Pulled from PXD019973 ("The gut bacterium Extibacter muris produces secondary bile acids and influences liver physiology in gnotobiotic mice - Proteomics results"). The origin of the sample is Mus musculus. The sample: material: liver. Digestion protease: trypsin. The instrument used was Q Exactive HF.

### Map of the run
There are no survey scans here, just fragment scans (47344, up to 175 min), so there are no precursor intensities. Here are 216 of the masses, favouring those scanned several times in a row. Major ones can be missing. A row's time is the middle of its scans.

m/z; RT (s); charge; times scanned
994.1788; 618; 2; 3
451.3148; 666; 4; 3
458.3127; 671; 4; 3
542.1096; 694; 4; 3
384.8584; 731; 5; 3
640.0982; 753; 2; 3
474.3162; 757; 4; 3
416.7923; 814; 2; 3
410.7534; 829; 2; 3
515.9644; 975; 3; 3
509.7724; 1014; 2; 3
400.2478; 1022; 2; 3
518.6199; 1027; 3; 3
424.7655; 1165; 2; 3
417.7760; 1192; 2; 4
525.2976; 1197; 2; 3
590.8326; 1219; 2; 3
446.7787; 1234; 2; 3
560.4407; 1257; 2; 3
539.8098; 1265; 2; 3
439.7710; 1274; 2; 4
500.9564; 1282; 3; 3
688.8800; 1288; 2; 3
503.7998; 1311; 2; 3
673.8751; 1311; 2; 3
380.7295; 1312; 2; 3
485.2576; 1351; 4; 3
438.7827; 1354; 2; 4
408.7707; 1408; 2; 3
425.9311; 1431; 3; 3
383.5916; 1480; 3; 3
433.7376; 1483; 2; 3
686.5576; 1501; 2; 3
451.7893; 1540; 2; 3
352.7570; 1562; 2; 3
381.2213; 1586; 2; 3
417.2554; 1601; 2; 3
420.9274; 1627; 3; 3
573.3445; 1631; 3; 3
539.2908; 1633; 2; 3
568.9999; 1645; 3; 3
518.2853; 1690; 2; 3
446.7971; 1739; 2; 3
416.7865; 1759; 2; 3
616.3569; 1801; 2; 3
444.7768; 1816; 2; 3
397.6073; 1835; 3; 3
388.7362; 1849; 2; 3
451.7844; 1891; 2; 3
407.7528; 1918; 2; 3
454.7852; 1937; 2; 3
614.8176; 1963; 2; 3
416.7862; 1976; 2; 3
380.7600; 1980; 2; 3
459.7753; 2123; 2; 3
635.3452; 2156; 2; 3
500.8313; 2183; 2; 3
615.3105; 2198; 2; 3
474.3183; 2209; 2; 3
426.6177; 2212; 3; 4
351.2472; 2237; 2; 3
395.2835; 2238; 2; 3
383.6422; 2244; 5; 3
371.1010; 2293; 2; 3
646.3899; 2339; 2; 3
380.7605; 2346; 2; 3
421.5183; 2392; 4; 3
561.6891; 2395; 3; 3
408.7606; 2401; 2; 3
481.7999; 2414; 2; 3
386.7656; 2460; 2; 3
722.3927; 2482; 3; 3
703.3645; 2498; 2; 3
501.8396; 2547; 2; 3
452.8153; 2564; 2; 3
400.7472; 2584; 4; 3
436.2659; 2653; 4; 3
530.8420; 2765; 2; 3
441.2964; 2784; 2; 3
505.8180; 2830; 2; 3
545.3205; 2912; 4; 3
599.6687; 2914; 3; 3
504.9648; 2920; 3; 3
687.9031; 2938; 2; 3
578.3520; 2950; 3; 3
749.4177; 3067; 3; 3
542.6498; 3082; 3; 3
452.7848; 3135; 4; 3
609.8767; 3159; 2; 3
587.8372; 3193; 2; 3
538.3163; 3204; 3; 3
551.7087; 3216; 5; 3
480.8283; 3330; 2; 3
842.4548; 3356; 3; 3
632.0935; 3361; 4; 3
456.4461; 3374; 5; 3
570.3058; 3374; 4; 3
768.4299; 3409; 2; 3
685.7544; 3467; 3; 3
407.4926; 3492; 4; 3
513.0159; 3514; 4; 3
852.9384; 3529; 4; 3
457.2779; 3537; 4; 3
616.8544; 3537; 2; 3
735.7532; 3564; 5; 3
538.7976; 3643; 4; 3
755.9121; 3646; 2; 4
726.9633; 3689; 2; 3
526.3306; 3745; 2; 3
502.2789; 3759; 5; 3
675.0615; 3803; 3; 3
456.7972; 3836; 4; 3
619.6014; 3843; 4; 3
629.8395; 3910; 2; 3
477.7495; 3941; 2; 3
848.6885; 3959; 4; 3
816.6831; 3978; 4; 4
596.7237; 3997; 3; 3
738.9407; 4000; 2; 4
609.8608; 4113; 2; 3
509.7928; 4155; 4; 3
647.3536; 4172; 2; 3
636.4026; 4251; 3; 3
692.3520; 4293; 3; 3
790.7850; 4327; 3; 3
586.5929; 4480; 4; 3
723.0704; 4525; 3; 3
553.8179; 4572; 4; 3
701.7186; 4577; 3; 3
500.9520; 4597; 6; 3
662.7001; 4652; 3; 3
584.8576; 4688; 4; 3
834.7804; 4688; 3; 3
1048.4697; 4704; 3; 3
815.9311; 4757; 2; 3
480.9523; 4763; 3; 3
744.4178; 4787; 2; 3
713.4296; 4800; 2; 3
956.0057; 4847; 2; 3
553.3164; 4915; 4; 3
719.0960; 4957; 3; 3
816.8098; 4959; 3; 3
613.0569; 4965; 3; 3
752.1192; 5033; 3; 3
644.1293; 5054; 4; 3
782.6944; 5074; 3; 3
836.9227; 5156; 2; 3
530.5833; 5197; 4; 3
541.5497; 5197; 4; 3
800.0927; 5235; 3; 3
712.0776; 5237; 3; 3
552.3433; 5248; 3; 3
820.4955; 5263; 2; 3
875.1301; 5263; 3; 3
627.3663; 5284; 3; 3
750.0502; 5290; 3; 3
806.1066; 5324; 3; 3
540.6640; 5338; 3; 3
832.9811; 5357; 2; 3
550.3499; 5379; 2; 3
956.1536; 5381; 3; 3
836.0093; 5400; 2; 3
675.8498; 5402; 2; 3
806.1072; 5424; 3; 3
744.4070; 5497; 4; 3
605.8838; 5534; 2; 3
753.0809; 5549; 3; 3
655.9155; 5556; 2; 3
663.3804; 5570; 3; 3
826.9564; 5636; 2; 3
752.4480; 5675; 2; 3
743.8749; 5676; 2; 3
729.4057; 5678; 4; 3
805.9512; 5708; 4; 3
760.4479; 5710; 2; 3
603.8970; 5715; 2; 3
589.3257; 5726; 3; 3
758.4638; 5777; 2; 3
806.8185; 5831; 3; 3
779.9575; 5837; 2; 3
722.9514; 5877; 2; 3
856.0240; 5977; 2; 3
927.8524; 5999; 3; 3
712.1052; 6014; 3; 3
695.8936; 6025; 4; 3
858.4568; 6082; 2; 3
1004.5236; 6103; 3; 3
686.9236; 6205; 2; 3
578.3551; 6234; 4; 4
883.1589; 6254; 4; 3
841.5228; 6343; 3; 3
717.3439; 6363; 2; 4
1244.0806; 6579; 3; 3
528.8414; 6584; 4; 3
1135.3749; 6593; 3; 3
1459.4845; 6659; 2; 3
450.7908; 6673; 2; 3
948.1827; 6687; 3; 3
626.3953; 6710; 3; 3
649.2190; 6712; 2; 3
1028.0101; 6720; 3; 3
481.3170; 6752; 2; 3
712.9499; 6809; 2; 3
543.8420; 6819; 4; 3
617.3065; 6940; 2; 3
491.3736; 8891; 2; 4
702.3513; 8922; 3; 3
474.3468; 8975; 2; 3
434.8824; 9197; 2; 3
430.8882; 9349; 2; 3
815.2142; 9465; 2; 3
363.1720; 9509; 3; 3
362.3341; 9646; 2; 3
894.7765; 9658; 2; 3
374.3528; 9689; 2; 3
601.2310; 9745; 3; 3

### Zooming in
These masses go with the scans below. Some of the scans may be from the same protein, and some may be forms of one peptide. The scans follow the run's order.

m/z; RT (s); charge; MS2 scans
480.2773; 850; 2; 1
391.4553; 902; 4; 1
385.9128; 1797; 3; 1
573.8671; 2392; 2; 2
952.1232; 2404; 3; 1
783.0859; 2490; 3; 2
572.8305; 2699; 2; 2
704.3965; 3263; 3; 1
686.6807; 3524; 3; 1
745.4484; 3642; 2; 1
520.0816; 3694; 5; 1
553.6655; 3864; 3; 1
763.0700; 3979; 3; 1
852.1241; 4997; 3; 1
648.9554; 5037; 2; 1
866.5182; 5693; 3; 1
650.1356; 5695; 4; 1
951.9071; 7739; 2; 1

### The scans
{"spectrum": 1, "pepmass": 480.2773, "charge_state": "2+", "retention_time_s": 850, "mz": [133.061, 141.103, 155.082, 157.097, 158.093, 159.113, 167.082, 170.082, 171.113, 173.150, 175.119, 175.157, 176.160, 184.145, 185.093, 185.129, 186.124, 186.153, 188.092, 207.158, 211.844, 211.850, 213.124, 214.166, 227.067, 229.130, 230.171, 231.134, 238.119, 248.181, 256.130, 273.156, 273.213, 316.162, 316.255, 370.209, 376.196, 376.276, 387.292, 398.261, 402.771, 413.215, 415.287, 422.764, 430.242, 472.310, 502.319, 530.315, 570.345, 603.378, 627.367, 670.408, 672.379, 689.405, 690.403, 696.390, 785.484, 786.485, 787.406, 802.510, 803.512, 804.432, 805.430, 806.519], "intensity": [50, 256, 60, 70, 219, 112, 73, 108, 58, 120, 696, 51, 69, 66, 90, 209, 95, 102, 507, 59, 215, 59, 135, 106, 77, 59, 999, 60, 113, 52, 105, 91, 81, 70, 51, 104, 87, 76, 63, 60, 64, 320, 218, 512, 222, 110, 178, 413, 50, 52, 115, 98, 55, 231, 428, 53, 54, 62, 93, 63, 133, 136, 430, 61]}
Peaks accounted for:
175.119  y1 +R
430.242  y4 +PSA
422.764  y6++ +GK[TMT6plex]
530.315  b3 +DGK[TMT6plex]
627.367  b4 +P
158.093  y1-NH3
229.130  y2-NH3
316.162  y3-NH3
413.215  y4-NH3
696.390  b5-H2O
502.319  a3
238.119  int(PSA-H2O)
256.130  int(PSA)
230.171  whole tag
Top candidate: DGK[TMT6plex]PSAR
How sure: strong
Lower-ranked matches: n/a
Source protein: Pyridoxine-5'-phosphate oxidase (Pnpo, Q91XF0)

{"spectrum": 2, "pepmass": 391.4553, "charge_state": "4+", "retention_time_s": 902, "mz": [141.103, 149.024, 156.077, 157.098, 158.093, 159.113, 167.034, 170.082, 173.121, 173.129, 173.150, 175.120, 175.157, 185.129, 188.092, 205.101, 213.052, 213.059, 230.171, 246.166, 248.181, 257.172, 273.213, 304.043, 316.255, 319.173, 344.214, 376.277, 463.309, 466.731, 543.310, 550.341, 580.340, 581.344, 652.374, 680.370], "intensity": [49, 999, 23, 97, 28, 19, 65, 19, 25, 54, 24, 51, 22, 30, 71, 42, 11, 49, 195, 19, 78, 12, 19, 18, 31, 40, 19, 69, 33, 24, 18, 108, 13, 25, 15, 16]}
Peaks accounted for:
175.120  y1 +R
319.173  y3 +SG
344.214  b1 +[TMT6plex]-N
543.310  b4 +AGA
680.370  b5 +H
466.731  b7++ +HD
158.093  y1-NH3
652.374  a5
230.171  whole tag
Top candidate: [TMT6plex]-NAGAHHDAQLSGR
How sure: strong
Lower-ranked matches: n/a
Source protein: Isoform 2 of Band 4.1-like protein 5 (Epb41l5, Q8BGS1-2)

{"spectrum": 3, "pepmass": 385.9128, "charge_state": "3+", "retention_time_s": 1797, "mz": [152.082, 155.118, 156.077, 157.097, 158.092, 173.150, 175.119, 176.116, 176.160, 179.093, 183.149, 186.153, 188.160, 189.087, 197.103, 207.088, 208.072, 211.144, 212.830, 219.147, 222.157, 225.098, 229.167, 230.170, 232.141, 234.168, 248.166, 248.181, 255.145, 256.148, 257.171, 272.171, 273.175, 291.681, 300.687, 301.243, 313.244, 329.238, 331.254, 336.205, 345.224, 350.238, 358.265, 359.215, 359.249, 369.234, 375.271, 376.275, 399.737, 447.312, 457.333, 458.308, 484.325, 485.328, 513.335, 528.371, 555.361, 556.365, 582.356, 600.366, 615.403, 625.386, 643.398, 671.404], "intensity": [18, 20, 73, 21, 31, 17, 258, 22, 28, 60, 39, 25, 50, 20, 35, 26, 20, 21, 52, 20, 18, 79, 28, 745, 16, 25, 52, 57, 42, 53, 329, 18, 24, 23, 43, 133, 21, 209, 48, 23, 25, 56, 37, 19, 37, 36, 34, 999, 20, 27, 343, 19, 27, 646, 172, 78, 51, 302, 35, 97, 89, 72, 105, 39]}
Peaks accounted for:
376.275  y1 +K[TMT6plex]
513.335  y2 +H
257.171  y2++
600.366  y3 +S
300.687  y3++
671.404  y4 +A
336.205  y4++
329.238  b1 +[TMT6plex]-V
485.328  b3 +GV
556.365  b4 +A
643.398  b5 +S
359.249  y1-NH3
582.356  y3-H2O
291.681  y3-H2O++
625.386  b5-H2O
301.243  a1
358.265  a2
457.333  a3
528.371  a4
615.403  a5
157.097  int(GV)
197.103  int(SH-CO)
207.088  int(SH-H2O)
225.098  int(SH)
230.170  whole tag
Top candidate: [TMT6plex]-VGVASHK[TMT6plex]
How sure: very strong
Lower-ranked matches: n/a
Source protein: Protein S100-A8 (S100a8, P27005)

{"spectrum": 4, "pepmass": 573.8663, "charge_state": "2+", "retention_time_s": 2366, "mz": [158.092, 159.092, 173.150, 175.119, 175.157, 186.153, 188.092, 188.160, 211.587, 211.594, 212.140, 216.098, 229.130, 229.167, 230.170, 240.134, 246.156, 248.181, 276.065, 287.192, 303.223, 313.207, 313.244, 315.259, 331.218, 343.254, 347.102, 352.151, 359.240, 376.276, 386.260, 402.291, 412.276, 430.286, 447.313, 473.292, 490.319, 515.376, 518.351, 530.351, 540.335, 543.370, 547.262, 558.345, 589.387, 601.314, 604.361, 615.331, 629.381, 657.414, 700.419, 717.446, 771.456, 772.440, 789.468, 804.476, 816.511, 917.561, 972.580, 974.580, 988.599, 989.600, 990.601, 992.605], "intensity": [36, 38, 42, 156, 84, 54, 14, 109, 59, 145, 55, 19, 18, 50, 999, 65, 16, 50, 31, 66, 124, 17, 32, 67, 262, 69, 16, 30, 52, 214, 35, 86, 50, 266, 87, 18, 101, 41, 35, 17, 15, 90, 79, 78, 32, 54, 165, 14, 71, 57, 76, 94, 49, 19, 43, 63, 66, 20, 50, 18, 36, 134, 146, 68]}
Peaks accounted for:
376.276  y1 +K[TMT6plex]
447.313  y2 +A
518.351  y3 +A
589.387  y4 +A
717.446  y5 +Q
804.476  y6 +S
343.254  b1 +[TMT6plex]-I
430.286  b2 +S
558.345  b3 +Q
629.381  b4 +A
700.419  b5 +A
771.456  b6 +A
412.276  b2-H2O
540.335  b3-H2O
315.259  a1
402.291  a2
530.351  a3
230.170  whole tag
Top candidate: [TMT6plex]-ISQAAAK[TMT6plex]
How sure: very strong
Lower-ranked matches: n/a
Source protein: 4-aminobutyrate aminotransferase, mitochondrial (Abat, P61922)

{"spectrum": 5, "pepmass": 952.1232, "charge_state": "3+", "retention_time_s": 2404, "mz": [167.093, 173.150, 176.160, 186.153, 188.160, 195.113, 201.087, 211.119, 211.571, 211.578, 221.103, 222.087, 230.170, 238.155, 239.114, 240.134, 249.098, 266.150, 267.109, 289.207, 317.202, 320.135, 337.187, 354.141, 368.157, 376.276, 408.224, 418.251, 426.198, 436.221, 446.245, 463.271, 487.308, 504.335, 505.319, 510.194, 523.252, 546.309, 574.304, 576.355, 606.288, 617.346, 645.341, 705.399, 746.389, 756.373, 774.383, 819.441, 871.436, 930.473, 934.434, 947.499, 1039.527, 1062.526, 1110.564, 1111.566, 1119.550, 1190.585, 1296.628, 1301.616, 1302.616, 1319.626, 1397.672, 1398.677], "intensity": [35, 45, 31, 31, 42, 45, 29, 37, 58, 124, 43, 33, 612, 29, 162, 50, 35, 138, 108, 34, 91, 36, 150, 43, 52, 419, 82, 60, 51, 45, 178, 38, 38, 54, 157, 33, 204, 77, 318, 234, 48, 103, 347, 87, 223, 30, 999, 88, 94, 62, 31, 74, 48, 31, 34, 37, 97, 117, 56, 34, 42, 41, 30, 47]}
Peaks accounted for: -
Top candidate: unknown
A peptide near this m/z would explain some peaks: [TMT6plex]-SEQAEPPAAADTHEAGDQNEAEK[TMT6plex] [z=3] - y1 376.276, b2 446.245, y2 505.319, b3 574.304, y3 576.355, b4 645.341, y4 705.399, b5 774.383, y5 819.441, b6 871.436, y6 947.499, b8 1039.527, y7 1062.526, b9 1110.564, y8 1119.550, y9 1190.585, b11 1296.628, y10 1319.626, b12 1397.672

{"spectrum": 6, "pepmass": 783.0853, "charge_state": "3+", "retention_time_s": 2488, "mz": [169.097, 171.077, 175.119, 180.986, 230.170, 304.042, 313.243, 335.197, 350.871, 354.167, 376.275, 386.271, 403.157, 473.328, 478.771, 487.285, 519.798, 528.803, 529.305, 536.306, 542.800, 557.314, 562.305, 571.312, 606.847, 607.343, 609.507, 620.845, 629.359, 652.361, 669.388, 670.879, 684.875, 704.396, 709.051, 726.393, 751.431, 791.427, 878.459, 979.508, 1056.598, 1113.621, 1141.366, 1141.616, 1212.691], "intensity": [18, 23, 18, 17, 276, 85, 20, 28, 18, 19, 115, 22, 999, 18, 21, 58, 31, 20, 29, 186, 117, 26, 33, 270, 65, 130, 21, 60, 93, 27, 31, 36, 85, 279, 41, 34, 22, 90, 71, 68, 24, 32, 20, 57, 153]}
Peaks accounted for:
376.275  y1 +K[TMT6plex]
536.306  y2 +C[Carbamidomethyl]
607.343  y3 +A
704.396  y4 +P
791.427  y5 +S
878.459  y6 +S
979.508  y7 +T
386.271  b1 +[TMT6plex]-R
669.388  b4 +GPE
335.197  b4++
478.771  b7++ +VTS
542.800  b8++ +Q
1141.616  b9 +G
571.312  b9++
620.845  b10++ +V
684.875  b11++ +Q
652.361  b4-NH3
751.431  b5-NH3
562.305  b9-H2O++
726.393  b12-H2O++
1113.621  a9
169.097  int(PA)
230.170  whole tag
Top candidate: [TMT6plex]-RGPEVTSQGVQTSSPAC[Carbamidomethyl]K[TMT6plex]
How sure: very strong
Lower-ranked matches: n/a
Source protein: Ataxin-2 (Atxn2, O70305)

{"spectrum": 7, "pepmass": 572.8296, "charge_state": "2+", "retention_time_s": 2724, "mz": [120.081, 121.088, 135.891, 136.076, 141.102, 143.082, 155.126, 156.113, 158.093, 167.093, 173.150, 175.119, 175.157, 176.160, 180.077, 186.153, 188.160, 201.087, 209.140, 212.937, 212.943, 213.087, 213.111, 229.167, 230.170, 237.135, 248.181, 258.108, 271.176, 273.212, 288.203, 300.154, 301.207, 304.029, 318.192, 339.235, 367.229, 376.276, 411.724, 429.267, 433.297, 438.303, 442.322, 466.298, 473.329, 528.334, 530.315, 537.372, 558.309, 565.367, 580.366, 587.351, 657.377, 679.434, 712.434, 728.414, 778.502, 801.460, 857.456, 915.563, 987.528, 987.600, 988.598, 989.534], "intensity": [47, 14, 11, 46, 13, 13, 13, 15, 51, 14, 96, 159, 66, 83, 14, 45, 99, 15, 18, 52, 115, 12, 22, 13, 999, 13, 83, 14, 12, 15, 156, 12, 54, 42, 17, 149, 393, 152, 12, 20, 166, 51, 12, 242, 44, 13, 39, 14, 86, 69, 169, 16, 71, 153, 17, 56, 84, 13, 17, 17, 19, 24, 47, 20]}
Peaks accounted for:
175.119  y1 +R
288.203  y2 +L
587.351  y5 +VAE
301.207  b1 +[TMT6plex]-A
429.267  b2 +Q
558.309  b3 +E
657.377  b4 +V
728.414  b5 +A
857.456  b6 +E
158.093  y1-NH3
271.176  y2-NH3
273.212  a1
530.315  a3
230.170  whole tag
Top candidate: [TMT6plex]-AQEVAELR
How sure: very strong
Lower-ranked matches: n/a
Source protein: CAP-Gly domain-containing linker protein 1 (Clip1, Q922J3)

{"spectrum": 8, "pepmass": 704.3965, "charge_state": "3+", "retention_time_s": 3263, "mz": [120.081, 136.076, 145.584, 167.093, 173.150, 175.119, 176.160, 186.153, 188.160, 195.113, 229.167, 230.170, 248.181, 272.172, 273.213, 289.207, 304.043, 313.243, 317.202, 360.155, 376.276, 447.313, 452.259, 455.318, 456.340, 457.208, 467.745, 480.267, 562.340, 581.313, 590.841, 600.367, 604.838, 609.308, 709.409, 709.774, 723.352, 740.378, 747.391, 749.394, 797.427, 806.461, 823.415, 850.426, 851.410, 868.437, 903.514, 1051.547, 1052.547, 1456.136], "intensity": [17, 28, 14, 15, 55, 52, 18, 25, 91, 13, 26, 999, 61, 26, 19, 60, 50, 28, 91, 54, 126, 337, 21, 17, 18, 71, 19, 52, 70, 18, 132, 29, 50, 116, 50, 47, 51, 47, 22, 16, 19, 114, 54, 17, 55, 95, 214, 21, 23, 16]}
Peaks accounted for:
376.276  y1 +K[TMT6plex]
447.313  y2 +A
562.340  y3 +D
709.409  y4 +F
806.461  y5 +P
903.514  y6 +P
452.259  y6++
317.202  b1 +[TMT6plex]-S
480.267  b2 +Y
609.308  b3 +E
723.352  b4 +N
851.410  b5 +Q
604.838  b6++ +K[TMT6plex]
289.207  a1
581.313  a3
823.415  a5
360.155  int(PFD)
457.208  int(PPFD)
600.367  int(NQK[TMT6plex])
120.081  F immonium
136.076  Y immonium
230.170  whole tag
Top candidate: [TMT6plex]-SYENQK[TMT6plex]PPFDAK[TMT6plex]
How sure: very strong
Lower-ranked matches: n/a
Source protein: NADPH--cytochrome P450 reductase (Por, P37040)

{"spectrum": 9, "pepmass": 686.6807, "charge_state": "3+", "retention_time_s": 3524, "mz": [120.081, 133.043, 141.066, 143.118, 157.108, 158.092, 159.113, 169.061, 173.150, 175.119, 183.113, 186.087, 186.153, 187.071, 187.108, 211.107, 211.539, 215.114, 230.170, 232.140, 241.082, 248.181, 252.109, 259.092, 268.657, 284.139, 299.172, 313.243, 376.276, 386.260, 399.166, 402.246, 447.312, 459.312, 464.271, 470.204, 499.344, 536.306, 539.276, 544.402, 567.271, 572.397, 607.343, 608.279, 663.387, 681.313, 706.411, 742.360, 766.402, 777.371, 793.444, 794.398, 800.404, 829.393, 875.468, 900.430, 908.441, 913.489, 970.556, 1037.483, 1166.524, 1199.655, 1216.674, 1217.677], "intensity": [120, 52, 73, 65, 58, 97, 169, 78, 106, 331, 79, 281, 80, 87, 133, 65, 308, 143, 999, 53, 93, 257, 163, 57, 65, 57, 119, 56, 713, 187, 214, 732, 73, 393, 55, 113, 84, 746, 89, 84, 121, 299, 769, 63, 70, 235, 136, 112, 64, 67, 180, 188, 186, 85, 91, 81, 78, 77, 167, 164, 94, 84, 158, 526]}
Peaks accounted for:
376.276  y1 +K[TMT6plex]
536.306  y2 +C[Carbamidomethyl]
268.657  y2++
607.343  y3 +A
706.411  y4 +V
793.444  y5 +S
186.087  b2 +AN
299.172  b3 +L
567.271  b5 +MH
284.139  b5++
681.313  b6 +N
794.398  b7 +L
908.441  b9 +GG
1037.483  b10 +E
1166.524  b11 +E
169.061  b2-NH3
777.371  b7-NH3
158.092  a2
539.276  a5
766.402  a7
133.043  C(cam) immonium
230.170  whole tag
Top candidate: ANLMHNLGGEEVSVAC[Carbamidomethyl]K[TMT6plex]
How sure: very strong
Lower-ranked matches: n/a
Source protein: Alpha-2-HS-glycoprotein (Ahsg, P29699)

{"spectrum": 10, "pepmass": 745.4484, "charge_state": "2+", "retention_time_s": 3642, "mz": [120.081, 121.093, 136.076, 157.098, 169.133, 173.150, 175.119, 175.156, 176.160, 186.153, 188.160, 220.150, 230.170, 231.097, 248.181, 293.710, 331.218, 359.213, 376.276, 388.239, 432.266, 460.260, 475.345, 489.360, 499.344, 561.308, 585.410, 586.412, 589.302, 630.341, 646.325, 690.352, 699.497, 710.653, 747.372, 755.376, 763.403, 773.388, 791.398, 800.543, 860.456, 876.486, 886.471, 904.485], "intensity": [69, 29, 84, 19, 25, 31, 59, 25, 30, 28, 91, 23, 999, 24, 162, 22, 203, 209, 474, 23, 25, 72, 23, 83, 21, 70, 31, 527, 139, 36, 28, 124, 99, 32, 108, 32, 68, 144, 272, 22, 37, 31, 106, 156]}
Peaks accounted for:
376.276  y1 +K[TMT6plex]
489.360  y2 +I
586.412  y3 +P
699.497  y4 +L
800.543  y5 +T
359.213  b1 +[TMT6plex]-E
460.260  b2 +T
589.302  b3 +E
690.352  b4 +T
791.398  b5 +T
904.485  b6 +L
773.388  b5-H2O
886.471  b6-H2O
331.218  a1
432.266  a2
561.308  a3
763.403  a5
876.486  a6
231.097  int(TE)
230.170  whole tag
Top candidate: [TMT6plex]-ETETTLPIK[TMT6plex]
How sure: very strong
Lower-ranked matches: n/a
Source protein: Microtubule-associated protein 4 (Map4, P27546)

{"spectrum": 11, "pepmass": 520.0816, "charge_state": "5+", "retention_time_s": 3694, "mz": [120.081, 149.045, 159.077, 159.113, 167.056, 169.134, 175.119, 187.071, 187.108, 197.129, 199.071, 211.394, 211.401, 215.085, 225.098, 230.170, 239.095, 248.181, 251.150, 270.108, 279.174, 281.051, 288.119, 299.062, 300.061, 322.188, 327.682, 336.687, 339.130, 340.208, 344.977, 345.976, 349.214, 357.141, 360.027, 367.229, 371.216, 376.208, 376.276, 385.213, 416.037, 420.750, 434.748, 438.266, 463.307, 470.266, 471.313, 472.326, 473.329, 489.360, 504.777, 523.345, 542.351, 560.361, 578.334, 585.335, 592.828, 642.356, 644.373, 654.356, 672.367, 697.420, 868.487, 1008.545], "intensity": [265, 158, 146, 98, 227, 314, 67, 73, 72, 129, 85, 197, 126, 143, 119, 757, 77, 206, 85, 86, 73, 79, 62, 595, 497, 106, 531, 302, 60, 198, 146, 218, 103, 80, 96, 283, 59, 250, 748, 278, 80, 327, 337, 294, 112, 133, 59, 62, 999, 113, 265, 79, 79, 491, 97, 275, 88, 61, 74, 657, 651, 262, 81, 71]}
Peaks accounted for:
376.276  y1 +K[TMT6plex]
473.329  y2 +P
560.361  y3 +S
697.420  y4 +H
349.214  y4++
592.828  y9++
367.229  b1 +[TMT6plex]-H
438.266  b2 +A
585.335  b3 +F
672.367  b4 +S
336.687  b4++
385.213  b5++ +P
868.487  b6 +V
434.748  b6++
470.266  b7++ +A
542.351  y3-H2O
340.208  y4-H2O++
654.356  b4-H2O
327.682  b4-H2O++
376.208  b5-H2O++
1008.545  b8-H2O
504.777  b8-H2O++
644.373  a4
159.077  int(AS)
159.113  int(SV-CO)
169.134  int(PV-CO)
187.071  int(GE)
187.108  int(SV)
197.129  int(PV)
225.098  int(HS)
251.150  int(LH)
270.108  int(ESA-H2O)
288.119  int(ESA)
120.081  F immonium
230.170  whole tag
Top candidate: [TMT6plex]-HAFSPVASVESASGETLHSPK[TMT6plex]
How sure: very strong
Lower-ranked matches: n/a
Source protein: Alpha-2-HS-glycoprotein (Ahsg, P29699)

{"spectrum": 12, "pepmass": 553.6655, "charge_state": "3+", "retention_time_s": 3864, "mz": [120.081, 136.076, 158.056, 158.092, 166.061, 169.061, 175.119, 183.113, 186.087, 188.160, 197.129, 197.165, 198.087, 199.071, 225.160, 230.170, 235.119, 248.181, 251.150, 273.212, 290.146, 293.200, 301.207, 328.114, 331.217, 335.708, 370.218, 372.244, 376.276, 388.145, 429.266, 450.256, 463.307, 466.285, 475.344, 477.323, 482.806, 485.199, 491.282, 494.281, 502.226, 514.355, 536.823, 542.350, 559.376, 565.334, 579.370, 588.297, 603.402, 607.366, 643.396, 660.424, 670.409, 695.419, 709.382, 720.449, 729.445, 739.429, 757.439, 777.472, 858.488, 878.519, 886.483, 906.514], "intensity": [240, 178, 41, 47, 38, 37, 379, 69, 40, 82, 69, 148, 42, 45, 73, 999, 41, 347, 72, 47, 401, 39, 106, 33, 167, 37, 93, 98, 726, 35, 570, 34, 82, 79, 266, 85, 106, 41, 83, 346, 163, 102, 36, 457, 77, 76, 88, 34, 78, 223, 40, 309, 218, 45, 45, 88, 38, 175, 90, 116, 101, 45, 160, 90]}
Peaks accounted for:
376.276  y1 +K[TMT6plex]
475.344  y2 +V
603.402  y3 +Q
660.424  y4 +G
301.207  b1 +[TMT6plex]-A
372.244  b2 +A
429.266  b3 +G
542.350  b4 +L
670.409  b5 +Q
757.439  b6 +S
886.483  b7 +E
643.396  y4-NH3
739.429  b6-H2O
273.212  a1
514.355  a4
729.445  a6
858.488  a7
230.170  whole tag
Top candidate: [TMT6plex]-AAGLQSEIGQVK[TMT6plex]
How sure: very strong
Lower-ranked matches: n/a
Source protein: ELKS/Rab6-interacting/CAST family member 1 (Erc1, Q99MI1)
Probably co-isolated: [TMT6plex]-TYIIGELHPDDR [z=3] - y1 175.119, y2 290.146, b2 494.281, y4 502.226, b3 607.366, b4 720.449, b5 777.472, b6 906.514

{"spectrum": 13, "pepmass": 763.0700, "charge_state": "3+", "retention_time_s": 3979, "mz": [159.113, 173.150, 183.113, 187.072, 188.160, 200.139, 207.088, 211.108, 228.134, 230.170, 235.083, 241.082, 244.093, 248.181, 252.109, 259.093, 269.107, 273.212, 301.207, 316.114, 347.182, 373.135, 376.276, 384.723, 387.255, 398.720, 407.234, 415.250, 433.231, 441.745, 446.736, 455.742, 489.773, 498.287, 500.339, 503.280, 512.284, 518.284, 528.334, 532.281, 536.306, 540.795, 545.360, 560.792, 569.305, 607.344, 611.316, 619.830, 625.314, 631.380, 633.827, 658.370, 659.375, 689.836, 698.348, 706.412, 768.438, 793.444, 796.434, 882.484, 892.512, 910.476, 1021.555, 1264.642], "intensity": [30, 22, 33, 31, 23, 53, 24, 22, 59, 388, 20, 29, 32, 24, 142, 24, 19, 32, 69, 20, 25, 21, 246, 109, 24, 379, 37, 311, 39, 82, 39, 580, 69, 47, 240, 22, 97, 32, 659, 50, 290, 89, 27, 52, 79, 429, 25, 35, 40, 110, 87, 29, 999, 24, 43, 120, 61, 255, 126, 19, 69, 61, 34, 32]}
Against scan 9, the neutral mass is about 229.17 Da heavier. Shared peaks include that scan's y1, y2, y3, y4 and y5. Shifted by that mass, divided by the ion's charge: that scan's b2 to 415.250, b3 to 528.334, b5 to 796.434, b5++ to 398.720, b6 to 910.476.
Peaks accounted for:
376.276  y1 +K[TMT6plex]
536.306  y2 +C[Carbamidomethyl]
607.344  y3 +A
706.412  y4 +V
793.444  y5 +S
892.512  y6 +V
1021.555  y7 +E
1264.642  y10 +GGE
301.207  b1 +[TMT6plex]-A
415.250  b2 +N
528.334  b3 +L
659.375  b4 +M
796.434  b5 +H
398.720  b5++
910.476  b6 +N
455.742  b6++
512.284  b7++ +L
540.795  b8++ +G
569.305  b9++ +G
633.827  b10++ +E
698.348  b11++ +E
446.736  b6-H2O++
503.280  b7-H2O++
532.281  b8-NH3++
560.792  b9-NH3++
625.314  b10-NH3++
689.836  b11-NH3++
273.212  a1
387.255  a2
500.339  a3
631.380  a4
768.438  a5
882.484  a6
187.072  int(GE)
200.139  int(NL-CO)
228.134  int(NL)
241.082  int(EE-H2O)
244.093  int(GGE)
252.109  int(HN)
259.093  int(EE)
269.107  int(MH)
316.114  int(GEE)
373.135  int(GGEE)
230.170  whole tag
Top candidate: [TMT6plex]-ANLMHNLGGEEVSVAC[Carbamidomethyl]K[TMT6plex]
How sure: very strong
Lower-ranked matches: n/a
Source protein: Alpha-2-HS-glycoprotein (Ahsg, P29699)

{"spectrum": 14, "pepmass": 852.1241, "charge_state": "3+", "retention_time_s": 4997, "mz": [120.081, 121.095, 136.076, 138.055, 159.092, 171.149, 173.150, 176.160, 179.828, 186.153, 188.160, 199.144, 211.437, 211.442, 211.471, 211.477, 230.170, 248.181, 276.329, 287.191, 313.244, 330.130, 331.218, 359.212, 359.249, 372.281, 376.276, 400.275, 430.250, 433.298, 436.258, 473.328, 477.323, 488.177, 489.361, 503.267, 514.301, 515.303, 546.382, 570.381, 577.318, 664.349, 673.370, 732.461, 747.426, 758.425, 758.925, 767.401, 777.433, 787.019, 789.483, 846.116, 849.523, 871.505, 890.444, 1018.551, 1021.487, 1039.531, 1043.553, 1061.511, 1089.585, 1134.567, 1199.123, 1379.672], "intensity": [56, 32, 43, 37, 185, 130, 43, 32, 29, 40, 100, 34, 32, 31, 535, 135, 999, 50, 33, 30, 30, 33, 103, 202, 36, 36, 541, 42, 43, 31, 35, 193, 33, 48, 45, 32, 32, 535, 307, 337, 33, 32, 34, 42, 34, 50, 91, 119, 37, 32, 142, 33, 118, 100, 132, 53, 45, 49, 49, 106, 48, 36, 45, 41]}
Peaks accounted for:
376.276  y1 +K[TMT6plex]
477.323  y2 +T
849.523  y6
747.426  y10++
359.212  b1 +[TMT6plex]-E
430.250  b2 +A
577.318  b3 +F
664.349  b4 +S
777.433  b5 +L
1061.511  b7 +FD[Cation:Na]
767.401  b9++ +K[TMT6plex]D
1039.531  b15++
359.249  y1-NH3
1089.585  y16-H2O++
331.218  a1
846.116  prec-H2O+++
120.081  F immonium
230.170  whole tag
Top candidate: [TMT6plex]-EAFSLFDK[TMT6plex]DGDGTITTK[TMT6plex] with a sodium ion in place of a proton (+21.982 Da) (unlocalised)
How sure: strong
Lower-ranked matches: n/a
Source protein: Calmodulin-1 (Calm1, P0DP26)

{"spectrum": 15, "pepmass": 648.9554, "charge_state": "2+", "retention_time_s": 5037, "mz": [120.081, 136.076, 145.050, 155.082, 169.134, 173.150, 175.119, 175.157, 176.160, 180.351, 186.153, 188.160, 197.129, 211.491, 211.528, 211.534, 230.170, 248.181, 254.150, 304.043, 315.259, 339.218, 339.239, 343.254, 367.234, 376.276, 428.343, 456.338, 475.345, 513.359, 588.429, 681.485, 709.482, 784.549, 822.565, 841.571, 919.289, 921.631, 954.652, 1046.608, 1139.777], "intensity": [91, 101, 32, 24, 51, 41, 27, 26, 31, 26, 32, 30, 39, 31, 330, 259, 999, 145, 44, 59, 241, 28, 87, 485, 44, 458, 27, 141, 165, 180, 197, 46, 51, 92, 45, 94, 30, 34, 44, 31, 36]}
Peaks accounted for:
376.276  y1 +K[TMT6plex]
475.345  y2 +V
588.429  y3 +L
784.549  y5 +PV
841.571  y6 +G
954.652  y7 +L
343.254  b1 +[TMT6plex]-L
456.338  b2 +L
513.359  b3 +G
709.482  b5 +PV
822.565  b6 +L
921.631  b7 +V
315.259  a1
428.343  a2
681.485  a5
155.082  int(GP)
169.134  int(PV-CO)
197.129  int(PV)
254.150  int(GPV)
367.234  int(LGPV)
230.170  whole tag
Top candidate: [TMT6plex]-LLGPVLVK[TMT6plex]
How sure: very strong
Lower-ranked matches: n/a
Source protein: Prefoldin subunit 6 (Pfdn6, Q03958)

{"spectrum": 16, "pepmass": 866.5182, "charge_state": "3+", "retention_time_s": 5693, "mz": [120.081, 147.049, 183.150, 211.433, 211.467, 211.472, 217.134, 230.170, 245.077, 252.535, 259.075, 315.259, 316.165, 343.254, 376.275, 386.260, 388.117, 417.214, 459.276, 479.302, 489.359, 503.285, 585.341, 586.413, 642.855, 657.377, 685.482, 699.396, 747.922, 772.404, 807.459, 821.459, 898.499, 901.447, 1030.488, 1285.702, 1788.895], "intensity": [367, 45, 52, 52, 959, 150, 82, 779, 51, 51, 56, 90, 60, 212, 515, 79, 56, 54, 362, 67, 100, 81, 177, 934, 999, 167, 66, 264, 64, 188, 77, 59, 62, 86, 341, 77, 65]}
Peaks accounted for:
376.275  y1 +K[TMT6plex]
489.359  y2 +L
586.413  y3 +P
685.482  y4 +V
343.254  b1 +[TMT6plex]-I
503.285  b2 +C[Carbamidomethyl]
479.302  b4++ +PK[TMT6plex]
585.341  b6++ +PD
642.855  b7++ +D
699.396  b8++ +L
747.922  b9++ +P
821.459  b10++ +F
898.499  b12-H2O++
315.259  a1
316.165  int(PFA)
417.214  int(PFAT)
120.081  F immonium
230.170  whole tag
Top candidate: [TMT6plex]-IC[Carbamidomethyl]PK[TMT6plex]PDDLPFATVVPLK[TMT6plex]
How sure: very strong
Lower-ranked matches: n/a
Source protein: Beta-2-glycoprotein 1 (Apoh, Q01339)

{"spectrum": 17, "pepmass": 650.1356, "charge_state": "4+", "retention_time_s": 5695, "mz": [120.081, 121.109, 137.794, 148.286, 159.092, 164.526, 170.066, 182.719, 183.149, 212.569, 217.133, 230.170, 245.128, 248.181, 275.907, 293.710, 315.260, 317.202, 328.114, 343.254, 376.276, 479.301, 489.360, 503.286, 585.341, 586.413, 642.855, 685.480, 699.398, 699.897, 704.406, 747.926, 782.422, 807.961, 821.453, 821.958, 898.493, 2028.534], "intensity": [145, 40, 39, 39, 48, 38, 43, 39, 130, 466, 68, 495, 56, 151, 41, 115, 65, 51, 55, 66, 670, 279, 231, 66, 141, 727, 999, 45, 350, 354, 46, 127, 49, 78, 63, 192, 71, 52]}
Same neutral mass as scan 16, at another charge and at about the same time. The peaks in common include that scan's b7++, b8++, b9++, b10++, y1, y2, y3 and y4.
Peaks accounted for:
376.276  y1 +K[TMT6plex]
489.360  y2 +L
586.413  y3 +P
293.710  y3++
685.480  y4 +V
343.254  b1 +[TMT6plex]-I
503.286  b2 +C[Carbamidomethyl]
479.301  b4++ +PK[TMT6plex]
585.341  b6++ +PD
642.855  b7++ +D
699.398  b8++ +L
747.926  b9++ +P
821.453  b10++ +F
898.493  b12-H2O++
315.260  a1
217.133  int(PF-CO)
245.128  int(PF)
328.114  int(PDD)
782.422  int(PK[TMT6plex]PDD)
120.081  F immonium
230.170  whole tag
699.897  b8++ M+1
Top candidate: [TMT6plex]-IC[Carbamidomethyl]PK[TMT6plex]PDDLPFATVVPLK[TMT6plex]
How sure: strong
Lower-ranked matches: n/a
Source protein: Beta-2-glycoprotein 1 (Apoh, Q01339)

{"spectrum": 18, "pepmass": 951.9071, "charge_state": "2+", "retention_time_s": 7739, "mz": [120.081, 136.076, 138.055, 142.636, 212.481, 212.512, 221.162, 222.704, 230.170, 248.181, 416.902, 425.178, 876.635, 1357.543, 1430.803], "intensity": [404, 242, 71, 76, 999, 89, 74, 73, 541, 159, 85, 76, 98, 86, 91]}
Peaks accounted for: -
Top candidate: none found

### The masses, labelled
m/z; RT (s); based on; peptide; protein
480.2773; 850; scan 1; DGK[TMT6plex]PSAR; Pnpo
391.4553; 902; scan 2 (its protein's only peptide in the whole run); [TMT6plex]-NAGAHHDAQLSGR; Epb41l5 (rests on one peptide)
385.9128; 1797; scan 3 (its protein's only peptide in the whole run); [TMT6plex]-VGVASHK[TMT6plex]; S100a8 (rests on one peptide)
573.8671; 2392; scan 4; [TMT6plex]-ISQAAAK[TMT6plex]; Abat
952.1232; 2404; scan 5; unknown; -
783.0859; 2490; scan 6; [TMT6plex]-RGPEVTSQGVQTSSPAC[Carbamidomethyl]K[TMT6plex]; Atxn2
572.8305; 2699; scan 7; [TMT6plex]-AQEVAELR; Clip1
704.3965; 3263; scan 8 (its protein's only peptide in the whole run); [TMT6plex]-SYENQK[TMT6plex]PPFDAK[TMT6plex]; Por (rests on one peptide)
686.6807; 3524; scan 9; ANLMHNLGGEEVSVAC[Carbamidomethyl]K[TMT6plex]; Ahsg
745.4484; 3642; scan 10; [TMT6plex]-ETETTLPIK[TMT6plex]; Map4
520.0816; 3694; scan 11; [TMT6plex]-HAFSPVASVESASGETLHSPK[TMT6plex]; Ahsg
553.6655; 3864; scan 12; [TMT6plex]-AAGLQSEIGQVK[TMT6plex]; Erc1
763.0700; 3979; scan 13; [TMT6plex]-ANLMHNLGGEEVSVAC[Carbamidomethyl]K[TMT6plex]; Ahsg
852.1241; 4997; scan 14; [TMT6plex]-EAFSLFDK[TMT6plex]DGDGTITTK[TMT6plex], carrying a sodium ion in place of a proton (+21.982 Da) at an undetermined site; Calm1
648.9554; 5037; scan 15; [TMT6plex]-LLGPVLVK[TMT6plex]; Pfdn6
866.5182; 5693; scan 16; [TMT6plex]-IC[Carbamidomethyl]PK[TMT6plex]PDDLPFATVVPLK[TMT6plex]; Apoh
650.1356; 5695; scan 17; [TMT6plex]-IC[Carbamidomethyl]PK[TMT6plex]PDDLPFATVVPLK[TMT6plex]; Apoh
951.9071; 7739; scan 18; unknown; -

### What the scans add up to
- Scans 9, 11 and 13: 2 peptides of Alpha-2-HS-glycoprotein (Ahsg, P29699). These scans cover residues 232-248 and 302-322 of its 345 residues.